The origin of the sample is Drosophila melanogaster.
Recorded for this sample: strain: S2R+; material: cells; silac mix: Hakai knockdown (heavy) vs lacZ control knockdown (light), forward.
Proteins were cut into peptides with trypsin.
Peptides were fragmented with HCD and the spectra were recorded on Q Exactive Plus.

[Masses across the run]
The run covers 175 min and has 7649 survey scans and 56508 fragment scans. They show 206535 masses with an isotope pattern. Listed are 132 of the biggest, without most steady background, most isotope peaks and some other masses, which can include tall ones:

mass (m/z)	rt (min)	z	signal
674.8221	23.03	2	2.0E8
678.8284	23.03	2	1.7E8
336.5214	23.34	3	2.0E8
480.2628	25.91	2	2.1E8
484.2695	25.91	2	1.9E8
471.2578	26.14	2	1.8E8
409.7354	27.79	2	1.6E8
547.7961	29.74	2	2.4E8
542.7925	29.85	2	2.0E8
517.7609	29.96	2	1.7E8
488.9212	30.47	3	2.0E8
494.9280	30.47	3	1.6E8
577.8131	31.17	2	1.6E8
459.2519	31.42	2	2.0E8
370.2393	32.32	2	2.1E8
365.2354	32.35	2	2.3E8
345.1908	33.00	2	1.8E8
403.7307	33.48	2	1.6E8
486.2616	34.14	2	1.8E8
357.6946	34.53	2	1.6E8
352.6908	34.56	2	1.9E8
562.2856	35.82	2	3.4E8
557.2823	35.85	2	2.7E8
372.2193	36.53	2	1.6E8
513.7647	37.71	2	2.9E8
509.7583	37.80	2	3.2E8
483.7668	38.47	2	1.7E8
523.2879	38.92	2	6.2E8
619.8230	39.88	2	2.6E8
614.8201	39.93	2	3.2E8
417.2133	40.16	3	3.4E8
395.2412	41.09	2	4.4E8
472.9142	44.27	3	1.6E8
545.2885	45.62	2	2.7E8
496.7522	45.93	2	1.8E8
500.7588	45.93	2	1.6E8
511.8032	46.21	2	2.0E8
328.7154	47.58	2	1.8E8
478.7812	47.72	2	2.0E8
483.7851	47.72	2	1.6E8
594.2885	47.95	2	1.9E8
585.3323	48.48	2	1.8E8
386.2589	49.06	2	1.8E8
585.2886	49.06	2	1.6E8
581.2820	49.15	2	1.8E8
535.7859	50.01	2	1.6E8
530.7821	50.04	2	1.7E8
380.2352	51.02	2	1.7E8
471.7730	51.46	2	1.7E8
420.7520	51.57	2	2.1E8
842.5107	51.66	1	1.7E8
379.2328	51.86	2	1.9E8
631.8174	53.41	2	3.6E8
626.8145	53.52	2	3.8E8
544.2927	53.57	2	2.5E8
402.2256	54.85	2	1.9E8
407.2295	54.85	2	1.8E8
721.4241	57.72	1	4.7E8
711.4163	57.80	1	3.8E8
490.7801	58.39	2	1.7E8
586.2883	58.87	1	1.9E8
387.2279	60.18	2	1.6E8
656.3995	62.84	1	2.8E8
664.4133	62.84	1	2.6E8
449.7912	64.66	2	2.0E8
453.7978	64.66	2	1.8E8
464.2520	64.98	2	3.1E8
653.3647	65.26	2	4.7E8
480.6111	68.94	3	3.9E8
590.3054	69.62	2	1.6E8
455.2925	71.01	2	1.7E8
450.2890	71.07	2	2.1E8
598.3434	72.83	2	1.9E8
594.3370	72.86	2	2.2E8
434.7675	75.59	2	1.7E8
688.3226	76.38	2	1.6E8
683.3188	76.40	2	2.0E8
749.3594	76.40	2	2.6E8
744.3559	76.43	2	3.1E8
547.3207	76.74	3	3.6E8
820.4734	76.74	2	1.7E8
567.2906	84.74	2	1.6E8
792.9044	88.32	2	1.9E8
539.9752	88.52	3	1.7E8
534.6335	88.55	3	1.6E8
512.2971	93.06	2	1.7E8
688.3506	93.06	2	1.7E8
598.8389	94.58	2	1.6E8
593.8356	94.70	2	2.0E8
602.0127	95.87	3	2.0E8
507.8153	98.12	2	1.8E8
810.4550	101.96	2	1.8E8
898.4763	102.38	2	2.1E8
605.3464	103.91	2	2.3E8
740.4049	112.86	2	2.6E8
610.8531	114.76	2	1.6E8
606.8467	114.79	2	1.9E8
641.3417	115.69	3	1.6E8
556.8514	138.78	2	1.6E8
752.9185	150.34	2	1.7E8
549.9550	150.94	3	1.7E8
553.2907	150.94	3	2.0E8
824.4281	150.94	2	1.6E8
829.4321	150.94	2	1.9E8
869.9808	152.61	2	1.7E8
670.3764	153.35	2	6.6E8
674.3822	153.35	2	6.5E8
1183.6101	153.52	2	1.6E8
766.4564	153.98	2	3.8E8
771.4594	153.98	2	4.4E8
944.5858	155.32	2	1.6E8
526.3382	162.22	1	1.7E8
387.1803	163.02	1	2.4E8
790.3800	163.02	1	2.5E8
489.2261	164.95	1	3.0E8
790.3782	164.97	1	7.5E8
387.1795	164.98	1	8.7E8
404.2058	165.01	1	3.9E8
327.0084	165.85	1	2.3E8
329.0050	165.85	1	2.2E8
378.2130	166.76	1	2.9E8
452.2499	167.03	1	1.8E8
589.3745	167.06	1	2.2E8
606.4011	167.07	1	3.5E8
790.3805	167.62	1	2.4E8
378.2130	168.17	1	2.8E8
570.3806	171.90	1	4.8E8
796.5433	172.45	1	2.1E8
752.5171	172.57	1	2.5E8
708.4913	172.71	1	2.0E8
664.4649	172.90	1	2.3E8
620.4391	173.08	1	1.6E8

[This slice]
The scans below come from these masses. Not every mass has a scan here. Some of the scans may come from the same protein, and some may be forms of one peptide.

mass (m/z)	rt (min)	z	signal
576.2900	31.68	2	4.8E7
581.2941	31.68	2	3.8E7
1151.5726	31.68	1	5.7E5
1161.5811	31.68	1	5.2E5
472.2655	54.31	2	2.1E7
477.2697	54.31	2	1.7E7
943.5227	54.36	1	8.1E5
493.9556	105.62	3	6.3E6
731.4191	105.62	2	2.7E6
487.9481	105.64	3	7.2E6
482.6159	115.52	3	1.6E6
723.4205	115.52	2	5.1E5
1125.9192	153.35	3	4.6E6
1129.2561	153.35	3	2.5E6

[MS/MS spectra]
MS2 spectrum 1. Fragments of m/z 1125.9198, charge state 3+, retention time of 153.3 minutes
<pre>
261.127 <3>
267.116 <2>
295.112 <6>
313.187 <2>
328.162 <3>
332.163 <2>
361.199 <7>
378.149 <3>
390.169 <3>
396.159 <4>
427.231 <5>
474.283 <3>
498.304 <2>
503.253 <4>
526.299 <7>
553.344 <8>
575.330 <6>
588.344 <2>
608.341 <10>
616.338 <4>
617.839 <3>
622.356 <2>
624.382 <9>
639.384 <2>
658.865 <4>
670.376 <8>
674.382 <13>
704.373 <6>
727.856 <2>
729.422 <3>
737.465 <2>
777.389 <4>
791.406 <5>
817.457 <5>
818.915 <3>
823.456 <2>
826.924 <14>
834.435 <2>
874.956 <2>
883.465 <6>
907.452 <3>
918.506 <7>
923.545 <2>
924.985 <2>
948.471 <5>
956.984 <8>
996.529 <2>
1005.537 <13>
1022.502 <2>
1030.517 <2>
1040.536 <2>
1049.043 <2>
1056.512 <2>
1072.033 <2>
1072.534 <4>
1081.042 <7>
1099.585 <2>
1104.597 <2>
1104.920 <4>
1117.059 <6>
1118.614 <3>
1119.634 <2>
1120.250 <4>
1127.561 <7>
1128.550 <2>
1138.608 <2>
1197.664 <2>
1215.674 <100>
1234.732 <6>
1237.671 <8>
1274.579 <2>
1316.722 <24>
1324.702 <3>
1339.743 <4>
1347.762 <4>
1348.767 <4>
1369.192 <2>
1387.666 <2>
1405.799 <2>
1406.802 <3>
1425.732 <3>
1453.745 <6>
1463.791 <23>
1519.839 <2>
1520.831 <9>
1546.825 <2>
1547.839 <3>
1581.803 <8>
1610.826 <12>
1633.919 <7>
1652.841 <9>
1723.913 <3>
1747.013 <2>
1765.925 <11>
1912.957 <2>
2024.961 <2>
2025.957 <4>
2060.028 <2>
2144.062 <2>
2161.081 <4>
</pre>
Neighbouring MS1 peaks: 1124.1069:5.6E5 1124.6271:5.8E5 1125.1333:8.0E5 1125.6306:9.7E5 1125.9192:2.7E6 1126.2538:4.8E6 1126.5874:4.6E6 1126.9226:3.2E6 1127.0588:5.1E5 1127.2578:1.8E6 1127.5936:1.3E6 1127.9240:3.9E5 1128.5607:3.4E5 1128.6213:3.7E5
Likeliest peptide: VVNNVLGYHQLSEQALM(ox)FTPLSTLETIWR
Confidence: firm, 99%
From: Protein misato (mst, O01939)
Interpreted peaks: int(LM(ox)) at 261.13 | int(M(ox)F-CO) at 267.12 | int(M(ox)F) at 295.11 | b3 at 313.19 | int(VNN) at 328.16 | int(ALM(ox)) at 332.16 | y2 at 361.20 | int(M(ox)FT-H2O) at 378.15 | int(M(ox)FT) at 396.16 | b4 at 427.23 | y3 at 474.28 | a5 at 498.30 | b5 at 526.30 | y4 at 575.33 | y10^2+ at 608.34 | b6-NH3 at 622.36 | b6 at 639.38 | y11^2+ at 658.87 | y5 at 704.37 | b14^2+ at 791.41 | y6 at 817.46 | b15^2+ at 826.92 | b16-NH3^2+ at 874.96 | b16^2+ at 883.47 | y7 at 918.51 | b17-NH3^2+ at 948.47 | b17^2+ at 956.98 | b9 at 996.53 | y8 at 1005.54 | b18^2+ at 1030.52 | b19-H2O^2+ at 1072.03 | b19-NH3^2+ at 1072.53 | b19^2+ at 1081.04 | y9 at 1118.61 | prec-NH3^3+ at 1120.25 | y10-H2O at 1197.66 | y10 at 1215.67 | b11 at 1237.67 | y11 at 1316.72 | b12 at 1324.70 | y23^2+ at 1369.19 | y24^2+ at 1425.73 | b13 at 1453.75 | y12 at 1463.79 | y13-CH4SO at 1546.83 | y13-CH4SO 13C at 1547.84 | b14 at 1581.80 | y13 at 1610.83 | b15 at 1652.84 | y14 at 1723.91 | b16 at 1765.93 | b17 at 1912.96 | b18 at 2060.03 | b19-NH3 at 2144.06 | b19 at 2161.08

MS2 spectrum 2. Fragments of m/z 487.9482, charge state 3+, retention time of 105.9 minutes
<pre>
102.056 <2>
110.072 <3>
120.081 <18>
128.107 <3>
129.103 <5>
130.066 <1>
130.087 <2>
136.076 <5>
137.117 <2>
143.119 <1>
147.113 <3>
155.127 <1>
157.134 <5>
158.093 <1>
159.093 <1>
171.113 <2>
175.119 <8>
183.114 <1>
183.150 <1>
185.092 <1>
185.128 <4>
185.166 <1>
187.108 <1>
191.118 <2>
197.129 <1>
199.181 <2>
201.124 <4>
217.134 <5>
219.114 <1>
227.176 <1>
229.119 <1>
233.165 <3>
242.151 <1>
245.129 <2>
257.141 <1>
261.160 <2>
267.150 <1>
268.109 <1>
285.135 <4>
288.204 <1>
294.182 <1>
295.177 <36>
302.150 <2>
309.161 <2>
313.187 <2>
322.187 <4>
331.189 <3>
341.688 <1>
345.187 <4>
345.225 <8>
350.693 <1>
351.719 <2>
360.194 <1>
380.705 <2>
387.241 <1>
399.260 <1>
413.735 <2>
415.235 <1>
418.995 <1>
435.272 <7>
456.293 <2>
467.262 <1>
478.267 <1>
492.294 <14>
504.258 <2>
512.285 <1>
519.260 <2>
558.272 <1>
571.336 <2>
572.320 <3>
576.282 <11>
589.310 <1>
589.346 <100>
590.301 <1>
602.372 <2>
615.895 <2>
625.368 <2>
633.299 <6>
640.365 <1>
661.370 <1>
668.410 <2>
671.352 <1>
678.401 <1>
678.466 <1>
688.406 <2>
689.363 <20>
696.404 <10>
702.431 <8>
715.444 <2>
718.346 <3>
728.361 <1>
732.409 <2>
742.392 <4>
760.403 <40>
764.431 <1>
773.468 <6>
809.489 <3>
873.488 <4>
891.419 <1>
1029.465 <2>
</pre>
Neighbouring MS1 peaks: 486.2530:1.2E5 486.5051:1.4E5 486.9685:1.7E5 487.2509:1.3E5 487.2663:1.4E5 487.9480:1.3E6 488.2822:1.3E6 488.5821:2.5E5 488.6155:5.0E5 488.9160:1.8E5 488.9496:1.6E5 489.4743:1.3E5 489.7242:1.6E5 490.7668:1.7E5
Likeliest peptide: KM(ox)TAAGLALPFGLR
Confidence: firm, 99%
From: Protein misato (mst, O01939)
Interpreted peaks: immonium F at 120.08 | int(GL-CO) at 143.12 | int(LA-CO) at 157.13 | y1-NH3 at 158.09 | int(GL) at 171.11 | y1 at 175.12 | int(LA) at 185.13 | int(PF-CO) at 217.13 | int(AGL) at 242.15 | int(PF) at 245.13 | y2 at 288.20 | y5^2+ at 295.18 | int(PFG) at 302.15 | b3-CH4SO at 313.19 | b7^2+ at 345.19 | y3 at 345.23 | y6^2+ at 351.72 | b8^2+ at 380.71 | y7^2+ at 387.24 | int(LPFG) at 415.24 | y4 at 492.29 | b6-CH4SO at 512.29 | b5 at 519.26 | b6-H2O at 558.27 | y5-NH3 at 572.32 | b6 at 576.28 | y5 at 589.35 | b7-CH4SO at 625.37 | a7 at 661.37 | b7-H2O at 671.35 | b7 at 689.36 | b8-CH4SO at 696.40 | y6 at 702.43 | a8 at 732.41 | b8-H2O at 742.39 | b8 at 760.40 | y7 at 773.47 | b9-CH4SO at 809.49 | b9 at 873.49

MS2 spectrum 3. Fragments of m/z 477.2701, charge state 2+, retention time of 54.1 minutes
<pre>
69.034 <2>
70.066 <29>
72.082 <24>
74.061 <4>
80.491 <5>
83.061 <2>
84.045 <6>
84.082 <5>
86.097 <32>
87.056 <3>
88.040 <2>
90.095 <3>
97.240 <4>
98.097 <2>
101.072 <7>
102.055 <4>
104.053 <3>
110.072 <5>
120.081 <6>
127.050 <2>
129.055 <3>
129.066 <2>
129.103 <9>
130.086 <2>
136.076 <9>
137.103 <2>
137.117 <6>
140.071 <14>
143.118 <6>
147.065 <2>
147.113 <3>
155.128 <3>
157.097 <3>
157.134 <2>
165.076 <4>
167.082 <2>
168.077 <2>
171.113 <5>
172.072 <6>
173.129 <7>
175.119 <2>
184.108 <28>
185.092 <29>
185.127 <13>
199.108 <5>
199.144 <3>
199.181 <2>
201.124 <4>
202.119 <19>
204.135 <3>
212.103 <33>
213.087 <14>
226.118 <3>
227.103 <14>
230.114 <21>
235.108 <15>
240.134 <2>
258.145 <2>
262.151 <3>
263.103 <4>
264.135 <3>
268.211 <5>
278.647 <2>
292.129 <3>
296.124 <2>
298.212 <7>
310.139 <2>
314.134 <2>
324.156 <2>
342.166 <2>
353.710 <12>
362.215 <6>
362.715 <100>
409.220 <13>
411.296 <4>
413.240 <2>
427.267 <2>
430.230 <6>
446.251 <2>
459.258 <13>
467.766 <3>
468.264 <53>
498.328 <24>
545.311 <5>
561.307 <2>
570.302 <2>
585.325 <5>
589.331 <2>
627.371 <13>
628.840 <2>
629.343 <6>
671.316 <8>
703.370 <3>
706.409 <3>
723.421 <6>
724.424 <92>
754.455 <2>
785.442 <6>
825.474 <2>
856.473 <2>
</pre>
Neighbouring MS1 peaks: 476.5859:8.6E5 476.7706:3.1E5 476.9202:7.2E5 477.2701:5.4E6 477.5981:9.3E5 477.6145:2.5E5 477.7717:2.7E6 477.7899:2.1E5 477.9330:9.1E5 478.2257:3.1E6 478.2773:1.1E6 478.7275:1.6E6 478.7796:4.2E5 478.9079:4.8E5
Likeliest peptide: QTPESLLR(+10)
Confidence: firm, 99%
From: Protein misato (mst, O01939)
Interpreted peaks: immonium P at 70.07 | immonium T at 74.06 | immonium E-H2O at 84.05 | immonium L/I at 86.10 | a1 at 101.07 | immonium E at 102.06 | int(TP-CO) at 171.11 | int(SL-CO) at 173.13 | y1 at 185.13 | int(TP) at 199.11 | int(SL) at 201.12 | a2 at 202.12 | b2-H2O at 212.10 | b2-NH3 at 213.09 | int(PE) at 227.10 | b2 at 230.11 | int(PES-H2O) at 296.12 | y2 at 298.21 | b3-NH3 at 310.14 | int(PES) at 314.13 | y6-H2O^2+ at 353.71 | y6^2+ at 362.72 | y3 at 411.30 | y7^2+ at 413.24 | prec-H2O^2+ at 468.26 | y4 at 498.33 | y5 at 627.37 | y6-H2O at 706.41 | y6 at 724.42 | y7 at 825.47

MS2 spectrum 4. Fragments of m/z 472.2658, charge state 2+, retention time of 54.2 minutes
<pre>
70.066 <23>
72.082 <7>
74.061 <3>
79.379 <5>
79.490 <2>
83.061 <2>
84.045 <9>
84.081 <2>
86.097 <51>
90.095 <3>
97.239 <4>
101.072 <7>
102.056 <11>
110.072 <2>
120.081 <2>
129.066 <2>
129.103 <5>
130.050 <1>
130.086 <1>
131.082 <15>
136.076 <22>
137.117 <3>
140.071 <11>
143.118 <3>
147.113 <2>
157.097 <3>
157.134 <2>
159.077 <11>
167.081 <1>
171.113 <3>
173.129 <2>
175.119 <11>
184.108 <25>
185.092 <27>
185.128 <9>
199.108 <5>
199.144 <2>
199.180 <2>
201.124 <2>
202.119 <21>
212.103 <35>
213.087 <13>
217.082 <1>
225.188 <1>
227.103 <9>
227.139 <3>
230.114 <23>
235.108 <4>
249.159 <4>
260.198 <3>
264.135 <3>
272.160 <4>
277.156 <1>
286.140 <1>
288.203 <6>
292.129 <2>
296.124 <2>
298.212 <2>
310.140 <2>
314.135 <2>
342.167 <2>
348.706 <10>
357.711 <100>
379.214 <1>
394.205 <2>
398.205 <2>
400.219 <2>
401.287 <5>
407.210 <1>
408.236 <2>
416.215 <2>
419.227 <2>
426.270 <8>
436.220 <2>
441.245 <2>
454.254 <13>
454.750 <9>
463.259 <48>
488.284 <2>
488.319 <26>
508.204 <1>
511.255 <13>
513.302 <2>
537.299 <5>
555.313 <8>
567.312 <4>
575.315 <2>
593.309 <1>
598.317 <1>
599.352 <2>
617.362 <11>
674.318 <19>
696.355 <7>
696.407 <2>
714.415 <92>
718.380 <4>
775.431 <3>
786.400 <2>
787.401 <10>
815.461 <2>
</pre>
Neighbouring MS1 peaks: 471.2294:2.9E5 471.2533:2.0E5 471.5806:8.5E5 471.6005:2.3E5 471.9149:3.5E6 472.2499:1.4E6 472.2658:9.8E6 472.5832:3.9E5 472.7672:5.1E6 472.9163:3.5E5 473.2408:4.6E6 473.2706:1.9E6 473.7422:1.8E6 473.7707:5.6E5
Against scan 3, the neutral mass is about 10.01 Da lighter. Shared peaks include that scan's b2. Shifted by that mass: that scan's y1 to 175.12, y2 to 288.20, y3 to 401.29, y4 to 488.32, y5 to 617.36.
Likeliest peptide: QTPESLLR
Confidence: firm, 99%
From: Protein misato (mst, O01939)
Interpreted peaks: immonium P at 70.07 | immonium T at 74.06 | immonium E-H2O at 84.05 | immonium L/I at 86.10 | a1 at 101.07 | immonium E at 102.06 | int(TP-CO) at 171.11 | int(SL-CO) at 173.13 | y1 at 175.12 | int(TP) at 199.11 | int(SL) at 201.12 | a2 at 202.12 | b2-H2O at 212.10 | b2-NH3 at 213.09 | int(ES) at 217.08 | int(PE) at 227.10 | b2 at 230.11 | y2 at 288.20 | int(PES-H2O) at 296.12 | b3-NH3 at 310.14 | int(PES) at 314.14 | y6-H2O^2+ at 348.71 | y6^2+ at 357.71 | y3 at 401.29 | y7^2+ at 408.24 | prec-H2O^2+ at 463.26 | y4 at 488.32 | y5-H2O at 599.35 | y5 at 617.36 | y6-H2O at 696.41 | y6 at 714.42 | y7 at 815.46

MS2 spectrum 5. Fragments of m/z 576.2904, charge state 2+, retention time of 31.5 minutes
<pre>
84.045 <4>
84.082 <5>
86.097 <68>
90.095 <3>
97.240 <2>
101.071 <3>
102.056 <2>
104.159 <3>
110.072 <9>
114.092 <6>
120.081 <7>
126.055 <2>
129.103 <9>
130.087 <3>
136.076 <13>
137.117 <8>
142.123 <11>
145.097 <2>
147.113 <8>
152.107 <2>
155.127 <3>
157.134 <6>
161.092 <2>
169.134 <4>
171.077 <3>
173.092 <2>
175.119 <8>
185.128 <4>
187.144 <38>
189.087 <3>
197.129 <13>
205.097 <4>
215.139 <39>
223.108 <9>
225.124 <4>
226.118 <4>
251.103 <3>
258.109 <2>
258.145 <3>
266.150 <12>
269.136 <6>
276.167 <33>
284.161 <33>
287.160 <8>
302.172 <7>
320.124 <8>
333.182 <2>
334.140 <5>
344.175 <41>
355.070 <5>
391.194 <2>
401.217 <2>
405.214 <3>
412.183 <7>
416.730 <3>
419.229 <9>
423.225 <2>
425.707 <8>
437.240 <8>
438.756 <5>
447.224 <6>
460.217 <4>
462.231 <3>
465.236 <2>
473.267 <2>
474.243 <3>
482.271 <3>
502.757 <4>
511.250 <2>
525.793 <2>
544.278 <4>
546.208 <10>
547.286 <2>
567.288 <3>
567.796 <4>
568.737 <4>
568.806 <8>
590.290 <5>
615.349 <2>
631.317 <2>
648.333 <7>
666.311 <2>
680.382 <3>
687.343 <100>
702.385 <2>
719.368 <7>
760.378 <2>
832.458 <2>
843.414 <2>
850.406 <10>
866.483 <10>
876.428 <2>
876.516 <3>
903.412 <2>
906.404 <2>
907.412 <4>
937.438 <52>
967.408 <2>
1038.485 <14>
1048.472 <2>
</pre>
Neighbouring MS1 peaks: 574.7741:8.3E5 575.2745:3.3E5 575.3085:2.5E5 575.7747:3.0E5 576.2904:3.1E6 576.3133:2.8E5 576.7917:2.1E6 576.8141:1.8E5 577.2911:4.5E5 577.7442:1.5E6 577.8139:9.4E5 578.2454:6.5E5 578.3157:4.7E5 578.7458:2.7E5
Likeliest peptide: ITSYPQADTR
Confidence: firm, 99%
From: Protein misato (mst, O01939)
Interpreted peaks: immonium Q-NH3 at 84.05 | immonium L/I at 86.10 | immonium Q at 101.07 | immonium Y at 136.08 | int(TS-CO) at 161.09 | int(TS-H2O) at 171.08 | y1 at 175.12 | a2 at 187.14 | int(TS) at 189.09 | b2-H2O at 197.13 | b2 at 215.14 | int(SY-CO) at 223.11 | int(PQ) at 226.12 | int(SY) at 251.10 | y2 at 276.17 | b3-H2O at 284.16 | b3 at 302.17 | y6^2+ at 344.18 | y3 at 391.19 | int(PQAD) at 412.18 | y7^2+ at 425.71 | a4 at 437.24 | b4-H2O at 447.22 | y8-H2O^2+ at 460.22 | y4 at 462.23 | b4 at 465.24 | b5-H2O at 544.28 | prec-H2O^2+ at 567.29 | y5 at 590.29 | y6 at 687.34 | y7 at 850.41 | y8 at 937.44 | y9 at 1038.49

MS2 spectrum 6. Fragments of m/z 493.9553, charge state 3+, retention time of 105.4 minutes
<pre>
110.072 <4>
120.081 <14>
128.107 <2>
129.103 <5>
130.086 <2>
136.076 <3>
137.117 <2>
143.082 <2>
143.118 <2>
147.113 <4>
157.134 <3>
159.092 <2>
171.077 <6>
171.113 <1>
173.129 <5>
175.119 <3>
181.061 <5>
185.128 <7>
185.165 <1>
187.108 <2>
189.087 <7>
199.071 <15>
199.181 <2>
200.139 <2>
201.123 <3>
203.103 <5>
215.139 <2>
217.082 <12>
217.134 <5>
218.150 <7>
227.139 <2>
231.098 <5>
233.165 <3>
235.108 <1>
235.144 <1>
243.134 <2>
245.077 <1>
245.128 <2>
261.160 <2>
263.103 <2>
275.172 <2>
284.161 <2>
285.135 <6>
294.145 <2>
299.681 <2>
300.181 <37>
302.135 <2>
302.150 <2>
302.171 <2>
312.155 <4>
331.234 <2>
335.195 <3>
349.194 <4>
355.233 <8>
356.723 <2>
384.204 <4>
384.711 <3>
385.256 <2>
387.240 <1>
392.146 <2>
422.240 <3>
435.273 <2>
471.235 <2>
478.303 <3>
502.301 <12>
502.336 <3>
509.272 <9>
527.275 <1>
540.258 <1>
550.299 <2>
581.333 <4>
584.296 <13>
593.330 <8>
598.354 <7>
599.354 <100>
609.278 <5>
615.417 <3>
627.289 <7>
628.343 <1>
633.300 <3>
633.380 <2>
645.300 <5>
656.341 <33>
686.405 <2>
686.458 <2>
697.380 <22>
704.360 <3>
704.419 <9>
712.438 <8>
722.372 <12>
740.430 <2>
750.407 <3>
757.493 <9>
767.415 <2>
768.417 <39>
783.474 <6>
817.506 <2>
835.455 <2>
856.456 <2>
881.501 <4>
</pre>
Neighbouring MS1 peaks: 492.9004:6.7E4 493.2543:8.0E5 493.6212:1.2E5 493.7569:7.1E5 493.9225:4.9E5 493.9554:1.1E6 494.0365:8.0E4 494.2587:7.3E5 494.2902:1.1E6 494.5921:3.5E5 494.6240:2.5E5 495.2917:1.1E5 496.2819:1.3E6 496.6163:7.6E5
Likeliest peptide: K(+8)M(ox)TAAGLALPFGLR(+10)
Confidence: firm, 99%
From: Protein misato (mst, O01939)
Interpreted peaks: immonium F at 120.08 | int(AA) at 143.08 | int(GL-CO) at 143.12 | int(GL) at 171.11 | y1 at 185.13 | int(PF-CO) at 217.13 | int(PF) at 245.13 | y5^2+ at 300.18 | int(PFG) at 302.15 | b7^2+ at 349.19 | y3 at 355.23 | y6^2+ at 356.72 | b8^2+ at 384.71 | y4 at 502.30 | b5 at 527.28 | b6 at 584.30 | y5 at 599.35 | b7-CH4SO at 633.38 | b7 at 697.38 | b8-CH4SO at 704.42 | y6 at 712.44 | prec^2+ at 740.43 | b8-H2O at 750.41 | b8 at 768.42 | y7 at 783.47 | b9-CH4SO at 817.51 | b9 at 881.50

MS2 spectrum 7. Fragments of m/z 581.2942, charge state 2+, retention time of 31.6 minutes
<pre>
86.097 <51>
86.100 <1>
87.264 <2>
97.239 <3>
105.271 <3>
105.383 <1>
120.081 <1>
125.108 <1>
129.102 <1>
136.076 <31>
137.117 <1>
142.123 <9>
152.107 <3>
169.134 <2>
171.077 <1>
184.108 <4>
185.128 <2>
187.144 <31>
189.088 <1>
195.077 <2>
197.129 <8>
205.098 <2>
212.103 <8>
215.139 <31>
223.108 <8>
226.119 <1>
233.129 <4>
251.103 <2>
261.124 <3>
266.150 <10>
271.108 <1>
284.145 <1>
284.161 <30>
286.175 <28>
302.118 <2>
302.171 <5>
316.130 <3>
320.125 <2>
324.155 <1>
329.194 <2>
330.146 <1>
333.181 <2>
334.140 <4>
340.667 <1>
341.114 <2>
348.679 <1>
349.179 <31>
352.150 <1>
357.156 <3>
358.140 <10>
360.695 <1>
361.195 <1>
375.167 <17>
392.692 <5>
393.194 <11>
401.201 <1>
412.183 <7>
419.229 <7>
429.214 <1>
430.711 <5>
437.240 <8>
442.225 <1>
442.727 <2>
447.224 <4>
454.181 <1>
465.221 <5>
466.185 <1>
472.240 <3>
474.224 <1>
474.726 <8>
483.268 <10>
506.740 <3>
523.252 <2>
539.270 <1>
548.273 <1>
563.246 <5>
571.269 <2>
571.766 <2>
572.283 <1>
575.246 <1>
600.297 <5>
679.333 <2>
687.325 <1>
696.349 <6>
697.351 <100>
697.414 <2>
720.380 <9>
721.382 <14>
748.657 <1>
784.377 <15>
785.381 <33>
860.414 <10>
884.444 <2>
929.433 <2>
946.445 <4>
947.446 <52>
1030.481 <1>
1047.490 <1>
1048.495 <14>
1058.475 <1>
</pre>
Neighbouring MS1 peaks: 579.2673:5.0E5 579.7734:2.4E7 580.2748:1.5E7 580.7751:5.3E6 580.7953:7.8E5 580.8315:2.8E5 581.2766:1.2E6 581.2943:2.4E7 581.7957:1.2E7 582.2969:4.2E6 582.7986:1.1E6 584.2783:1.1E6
Against scan 5, this peptide measures about 10.01 Da heavier. Shared peaks include scan 5's b2 and b3. Moved by the same mass: that scan's y1 to 185.13, y2 to 286.18, y3 to 401.20, y4 to 472.24, y5 to 600.30.
Likeliest peptide: ITSYPQADTR(+10)
Confidence: firm, 99%
From: Protein misato (mst, O01939)
Interpreted peaks: immonium L/I at 86.10 | immonium Y at 136.08 | int(TS-H2O) at 171.08 | y1 at 185.13 | a2 at 187.14 | int(TS) at 189.09 | b2-H2O at 197.13 | b2 at 215.14 | int(SY-CO) at 223.11 | int(PQ) at 226.12 | int(YP-CO) at 233.13 | int(SY) at 251.10 | int(YP) at 261.12 | b3-H2O at 284.16 | y2 at 286.18 | b3 at 302.17 | int(TSY-H2O) at 334.14 | y6-NH3^2+ at 340.67 | y6^2+ at 349.18 | int(TSY) at 352.15 | y3 at 401.20 | int(PQAD) at 412.18 | y7^2+ at 430.71 | b4-H2O at 447.22 | y8-H2O^2+ at 465.22 | y4 at 472.24 | y8^2+ at 474.22 | prec-H2O^2+ at 572.28 | y5 at 600.30 | y6 at 697.35 | y7 at 860.41 | y8-H2O at 929.43 | y8 at 947.45 | y9-H2O at 1030.48 | y9 at 1048.50

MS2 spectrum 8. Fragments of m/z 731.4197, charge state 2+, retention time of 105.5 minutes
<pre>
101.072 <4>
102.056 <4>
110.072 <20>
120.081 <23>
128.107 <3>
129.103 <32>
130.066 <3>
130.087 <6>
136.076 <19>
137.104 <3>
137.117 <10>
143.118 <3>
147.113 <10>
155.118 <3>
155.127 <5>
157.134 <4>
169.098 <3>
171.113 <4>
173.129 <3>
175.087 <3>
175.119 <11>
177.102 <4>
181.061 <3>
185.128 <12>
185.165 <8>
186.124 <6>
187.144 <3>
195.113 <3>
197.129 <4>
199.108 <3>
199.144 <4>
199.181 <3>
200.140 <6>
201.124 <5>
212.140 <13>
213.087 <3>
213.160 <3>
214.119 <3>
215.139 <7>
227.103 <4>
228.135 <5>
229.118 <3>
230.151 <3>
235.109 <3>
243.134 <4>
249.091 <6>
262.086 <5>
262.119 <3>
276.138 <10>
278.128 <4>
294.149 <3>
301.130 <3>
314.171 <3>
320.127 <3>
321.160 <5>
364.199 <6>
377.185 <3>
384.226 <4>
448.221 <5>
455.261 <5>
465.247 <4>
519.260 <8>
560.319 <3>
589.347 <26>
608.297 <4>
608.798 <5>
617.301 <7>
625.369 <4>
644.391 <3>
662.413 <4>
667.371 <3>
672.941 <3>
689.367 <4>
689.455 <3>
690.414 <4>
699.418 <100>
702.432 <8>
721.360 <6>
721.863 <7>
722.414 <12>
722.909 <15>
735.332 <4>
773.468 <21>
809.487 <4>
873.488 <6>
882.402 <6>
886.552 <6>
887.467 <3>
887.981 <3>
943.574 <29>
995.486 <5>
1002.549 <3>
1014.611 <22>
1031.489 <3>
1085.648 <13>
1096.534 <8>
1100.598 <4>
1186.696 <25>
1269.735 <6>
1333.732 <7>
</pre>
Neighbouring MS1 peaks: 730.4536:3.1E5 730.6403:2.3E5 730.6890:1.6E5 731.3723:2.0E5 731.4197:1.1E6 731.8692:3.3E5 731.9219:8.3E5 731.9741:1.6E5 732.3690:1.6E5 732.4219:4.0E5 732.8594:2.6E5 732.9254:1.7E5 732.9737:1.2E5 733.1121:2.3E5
Same neutral mass as scan 2, in a different charge state and at about the same time. Shared peaks include that scan's b5, b7, b9, y1, y5, y6 and y7.
Likeliest peptide: KM(ox)TAAGLALPFGLR
Confidence: firm, 99%
From: Protein misato (mst, O01939)
Interpreted peaks: immonium F at 120.08 | y1 at 175.12 | b2-CH4SO at 212.14 | b2 at 276.14 | int(M(ox)TA) at 320.13 | b3 at 377.19 | b4-CH4SO at 384.23 | b4 at 448.22 | b5-CH4SO at 455.26 | b5 at 519.26 | y5 at 589.35 | b7-CH4SO at 625.37 | y13^2+ at 667.37 | b7 at 689.37 | prec-CH4SO^2+ at 699.42 | y6 at 702.43 | prec-H2O^2+ at 722.41 | prec-NH3^2+ at 722.91 | y7 at 773.47 | b9-CH4SO at 809.49 | b9 at 873.49 | y8 at 886.55 | y9 at 943.57 | y10 at 1014.61 | y11 at 1085.65 | y12 at 1186.70 | y13-CH4SO at 1269.74 | y13 at 1333.73

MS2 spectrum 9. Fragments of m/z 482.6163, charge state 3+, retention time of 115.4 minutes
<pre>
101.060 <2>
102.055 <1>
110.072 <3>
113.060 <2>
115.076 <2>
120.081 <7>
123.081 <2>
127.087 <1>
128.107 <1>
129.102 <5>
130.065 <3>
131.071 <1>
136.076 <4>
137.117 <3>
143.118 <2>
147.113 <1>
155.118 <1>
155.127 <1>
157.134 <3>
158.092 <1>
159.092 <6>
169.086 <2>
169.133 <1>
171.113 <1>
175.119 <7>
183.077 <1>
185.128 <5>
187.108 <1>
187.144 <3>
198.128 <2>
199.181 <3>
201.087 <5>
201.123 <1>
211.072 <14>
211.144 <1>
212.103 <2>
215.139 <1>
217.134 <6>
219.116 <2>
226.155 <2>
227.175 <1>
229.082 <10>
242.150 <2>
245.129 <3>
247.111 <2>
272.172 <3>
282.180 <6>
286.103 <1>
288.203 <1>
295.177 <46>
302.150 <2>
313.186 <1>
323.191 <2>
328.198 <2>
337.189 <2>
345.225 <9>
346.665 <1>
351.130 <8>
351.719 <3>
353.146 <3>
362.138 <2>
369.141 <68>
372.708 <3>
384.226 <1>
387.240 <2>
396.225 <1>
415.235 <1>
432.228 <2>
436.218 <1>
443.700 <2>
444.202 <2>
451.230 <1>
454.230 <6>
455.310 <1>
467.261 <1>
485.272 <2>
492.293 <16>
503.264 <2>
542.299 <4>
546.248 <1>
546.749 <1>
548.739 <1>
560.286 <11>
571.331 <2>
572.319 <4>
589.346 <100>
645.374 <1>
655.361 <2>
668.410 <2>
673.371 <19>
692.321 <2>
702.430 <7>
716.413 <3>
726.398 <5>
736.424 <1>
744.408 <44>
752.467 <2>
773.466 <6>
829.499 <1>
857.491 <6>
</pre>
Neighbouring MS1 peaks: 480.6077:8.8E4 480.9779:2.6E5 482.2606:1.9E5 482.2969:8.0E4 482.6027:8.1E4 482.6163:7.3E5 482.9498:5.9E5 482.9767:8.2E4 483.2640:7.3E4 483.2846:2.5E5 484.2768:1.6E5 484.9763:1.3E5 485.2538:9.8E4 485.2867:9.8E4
Against scan 2, this peptide measures about 16.00 Da lighter. Shared peaks include scan 2's y3, y4, y5, y5^2+, y6, y6^2+, y7 and y7^2+. Shifted by that mass, divided by the ion's charge: scan 2's b5 to 503.26, b6 to 560.29, b7 to 673.37, b7^2+ to 337.19, b8 to 744.41.
Likeliest peptide: KMTAAGLALPFGLR
Confidence: firm, 99%
From: Protein misato (mst, O01939)
Interpreted peaks: immonium F at 120.08 | int(GL-CO) at 143.12 | int(LA-CO) at 157.13 | y1-NH3 at 158.09 | int(GL) at 171.11 | y1 at 175.12 | int(LA) at 185.13 | int(LP) at 211.14 | int(PF-CO) at 217.13 | int(AGL) at 242.15 | int(PF) at 245.13 | int(ALP) at 282.18 | y2 at 288.20 | y5^2+ at 295.18 | int(PFG) at 302.15 | int(AAGL) at 313.19 | y3-NH3 at 328.20 | b7^2+ at 337.19 | y3 at 345.23 | y6^2+ at 351.72 | b8^2+ at 372.71 | y7^2+ at 387.24 | int(LPFG) at 415.24 | b4 at 432.23 | y4 at 492.29 | b5 at 503.26 | b6 at 560.29 | y5-NH3 at 572.32 | y5 at 589.35 | a7 at 645.37 | b7-H2O at 655.36 | b7 at 673.37 | y6 at 702.43 | a8 at 716.41 | b8-H2O at 726.40 | b8 at 744.41 | y7 at 773.47 | a9 at 829.50 | b9 at 857.49

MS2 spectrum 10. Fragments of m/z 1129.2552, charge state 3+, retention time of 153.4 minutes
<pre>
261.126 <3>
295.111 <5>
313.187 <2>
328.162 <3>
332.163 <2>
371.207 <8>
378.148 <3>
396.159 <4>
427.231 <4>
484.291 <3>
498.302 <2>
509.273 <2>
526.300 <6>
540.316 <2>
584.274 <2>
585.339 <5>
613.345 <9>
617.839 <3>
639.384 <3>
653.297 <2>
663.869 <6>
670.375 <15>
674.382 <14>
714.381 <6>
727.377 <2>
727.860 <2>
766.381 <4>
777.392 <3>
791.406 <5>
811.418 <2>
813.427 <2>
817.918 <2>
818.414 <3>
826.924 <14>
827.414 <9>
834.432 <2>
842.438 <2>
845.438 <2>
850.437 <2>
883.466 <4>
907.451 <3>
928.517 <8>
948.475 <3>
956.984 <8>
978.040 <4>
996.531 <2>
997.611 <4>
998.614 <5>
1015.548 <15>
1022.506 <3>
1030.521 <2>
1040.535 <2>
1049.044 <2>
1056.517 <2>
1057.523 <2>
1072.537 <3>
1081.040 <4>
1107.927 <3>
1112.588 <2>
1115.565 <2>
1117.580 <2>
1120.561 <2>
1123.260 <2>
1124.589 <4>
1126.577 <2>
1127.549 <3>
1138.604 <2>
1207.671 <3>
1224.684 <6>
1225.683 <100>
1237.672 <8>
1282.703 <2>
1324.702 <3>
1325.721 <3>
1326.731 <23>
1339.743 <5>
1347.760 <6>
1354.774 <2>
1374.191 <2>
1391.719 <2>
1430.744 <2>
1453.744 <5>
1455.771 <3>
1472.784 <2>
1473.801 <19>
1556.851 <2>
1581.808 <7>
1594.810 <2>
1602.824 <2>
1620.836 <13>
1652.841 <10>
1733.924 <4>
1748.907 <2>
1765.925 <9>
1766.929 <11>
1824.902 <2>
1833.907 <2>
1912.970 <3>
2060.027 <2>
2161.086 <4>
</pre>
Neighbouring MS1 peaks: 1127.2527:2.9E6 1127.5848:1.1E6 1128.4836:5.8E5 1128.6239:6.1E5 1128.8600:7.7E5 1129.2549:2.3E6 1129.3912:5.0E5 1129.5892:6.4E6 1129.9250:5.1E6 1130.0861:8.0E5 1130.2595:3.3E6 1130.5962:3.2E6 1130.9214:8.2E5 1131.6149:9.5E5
Relative to scan 1, this peptide measures about 10.01 Da heavier. The peaks in common include that scan's b16, b16^2+, b17, b17^2+, b18, b18^2+, b19 and b19^2+. Shifted by that mass: that scan's y2 to 371.21, y3 to 484.29, y4 to 585.34, y5 to 714.38, y7 to 928.52.
Likeliest peptide: VVNNVLGYHQLSEQALM(ox)FTPLSTLETIWR(+10)
Confidence: firm, 99%
From: Protein misato (mst, O01939)
Interpreted peaks: int(LM(ox)) at 261.13 | int(M(ox)F) at 295.11 | b3 at 313.19 | int(VNN) at 328.16 | int(ALM(ox)) at 332.16 | y2 at 371.21 | int(M(ox)FT-H2O) at 378.15 | int(M(ox)FT) at 396.16 | b4 at 427.23 | y3 at 484.29 | a5 at 498.30 | b5-NH3 at 509.27 | b5 at 526.30 | y4 at 585.34 | y10^2+ at 613.35 | b6 at 639.38 | y11^2+ at 663.87 | y5 at 714.38 | b13^2+ at 727.38 | b14^2+ at 791.41 | b15-H2O^2+ at 817.92 | b15-NH3^2+ at 818.41 | b15^2+ at 826.92 | b8-NH3 at 842.44 | b16^2+ at 883.47 | y7 at 928.52 | b17-NH3^2+ at 948.48 | b17^2+ at 956.98 | b9 at 996.53 | y8 at 1015.55 | b18^2+ at 1030.52 | b19-NH3^2+ at 1072.54 | b19^2+ at 1081.04 | prec-CH4SO^3+ at 1107.93 | b20-H2O^2+ at 1120.56 | prec-H2O^3+ at 1123.26 | b10 at 1124.59 | y10-H2O at 1207.67 | y10 at 1225.68 | b11 at 1237.67 | b12 at 1324.70 | y11 at 1326.73 | y23^2+ at 1374.19 | y24^2+ at 1430.74 | b13 at 1453.74 | y12 at 1473.80 | b14 at 1581.81 | y13-H2O at 1602.82 | y13 at 1620.84 | b15 at 1652.84 | y14 at 1733.92 | b16-NH3 at 1748.91 | b16 at 1765.93 | b16 13C at 1766.93 | b17 at 1912.97 | b18 at 2060.03 | b19 at 2161.09

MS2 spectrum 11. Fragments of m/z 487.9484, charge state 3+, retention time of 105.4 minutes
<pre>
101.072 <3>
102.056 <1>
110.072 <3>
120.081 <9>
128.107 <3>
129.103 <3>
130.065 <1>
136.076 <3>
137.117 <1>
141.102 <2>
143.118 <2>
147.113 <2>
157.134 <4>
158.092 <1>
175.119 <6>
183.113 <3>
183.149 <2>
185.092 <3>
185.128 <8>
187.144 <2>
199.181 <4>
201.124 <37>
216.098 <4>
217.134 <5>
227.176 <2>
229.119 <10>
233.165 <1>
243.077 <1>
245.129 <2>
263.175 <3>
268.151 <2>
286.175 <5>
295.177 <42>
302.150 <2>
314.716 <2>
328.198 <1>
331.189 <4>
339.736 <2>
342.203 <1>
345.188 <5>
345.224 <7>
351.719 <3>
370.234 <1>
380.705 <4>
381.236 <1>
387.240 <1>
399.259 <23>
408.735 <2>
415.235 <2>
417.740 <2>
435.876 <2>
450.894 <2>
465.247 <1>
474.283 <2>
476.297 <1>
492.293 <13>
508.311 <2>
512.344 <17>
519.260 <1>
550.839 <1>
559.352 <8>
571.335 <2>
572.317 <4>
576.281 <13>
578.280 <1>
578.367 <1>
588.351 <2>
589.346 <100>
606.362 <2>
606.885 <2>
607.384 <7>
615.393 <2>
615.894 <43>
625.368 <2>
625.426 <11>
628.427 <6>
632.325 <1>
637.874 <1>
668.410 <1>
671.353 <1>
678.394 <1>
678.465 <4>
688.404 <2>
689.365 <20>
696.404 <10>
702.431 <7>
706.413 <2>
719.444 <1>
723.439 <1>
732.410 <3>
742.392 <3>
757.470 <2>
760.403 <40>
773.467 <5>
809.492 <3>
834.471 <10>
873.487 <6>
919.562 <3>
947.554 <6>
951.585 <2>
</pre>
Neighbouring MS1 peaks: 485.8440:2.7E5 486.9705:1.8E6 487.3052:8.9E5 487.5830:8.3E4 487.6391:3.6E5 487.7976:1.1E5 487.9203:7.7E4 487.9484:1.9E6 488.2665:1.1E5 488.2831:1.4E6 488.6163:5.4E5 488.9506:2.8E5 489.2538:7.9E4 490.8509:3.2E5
Same precursor as scan 2 and at about the same time. Shared peaks include scan 2's y3, y4, y5, y5^2+, y6, y6^2+, y7 and y7^2+.
Likeliest peptide: KM(ox)TAAGLALPFGLR
Confidence: firm, 99%
From: Protein misato (mst, O01939)
Interpreted peaks: immonium F at 120.08 | int(LA-CO) at 157.13 | y1-NH3 at 158.09 | y1 at 175.12 | int(LA) at 185.13 | int(PF-CO) at 217.13 | int(PF) at 245.13 | y5^2+ at 295.18 | int(PFG) at 302.15 | y3-NH3 at 328.20 | b7^2+ at 345.19 | y3 at 345.22 | y6^2+ at 351.72 | b8^2+ at 380.71 | y7^2+ at 387.24 | int(LPFG) at 415.24 | y4-H2O at 474.28 | y4 at 492.29 | b5 at 519.26 | y5-NH3 at 572.32 | b6 at 576.28 | y5 at 589.35 | b7-CH4SO at 625.37 | b7-H2O at 671.35 | b7 at 689.37 | b8-CH4SO at 696.40 | y6 at 702.43 | a8 at 732.41 | b8-H2O at 742.39 | b8 at 760.40 | y7 at 773.47 | b9-CH4SO at 809.49 | b9 at 873.49

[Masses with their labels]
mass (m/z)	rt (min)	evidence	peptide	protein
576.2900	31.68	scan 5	ITSYPQADTR	mst
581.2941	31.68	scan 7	ITSYPQADTR(+10)	mst
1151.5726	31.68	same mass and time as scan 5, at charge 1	ITSYPQADTR	mst
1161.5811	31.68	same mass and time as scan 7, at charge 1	ITSYPQADTR(+10)	mst
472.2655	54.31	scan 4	QTPESLLR	mst
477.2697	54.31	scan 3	QTPESLLR(+10)	mst
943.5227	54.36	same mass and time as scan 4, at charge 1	QTPESLLR	mst
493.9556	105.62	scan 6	K(+8)M(ox)TAAGLALPFGLR(+10)	mst
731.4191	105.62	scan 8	KM(ox)TAAGLALPFGLR	mst
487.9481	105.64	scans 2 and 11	KM(ox)TAAGLALPFGLR	mst
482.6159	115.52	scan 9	KMTAAGLALPFGLR	mst
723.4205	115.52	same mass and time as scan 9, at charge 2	KMTAAGLALPFGLR	mst
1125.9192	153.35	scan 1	VVNNVLGYHQLSEQALM(ox)FTPLSTLETIWR	mst
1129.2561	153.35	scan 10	VVNNVLGYHQLSEQALM(ox)FTPLSTLETIWR(+10)	mst

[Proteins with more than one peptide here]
- Scans 1, 2, 3, 4, 5, 6, 7, 8, 9, 10 and 11: 4 peptides of Protein misato (mst, O01939). These scans cover residues 264-273, 280-308, 349-356 and 367-380 of its 574 residues.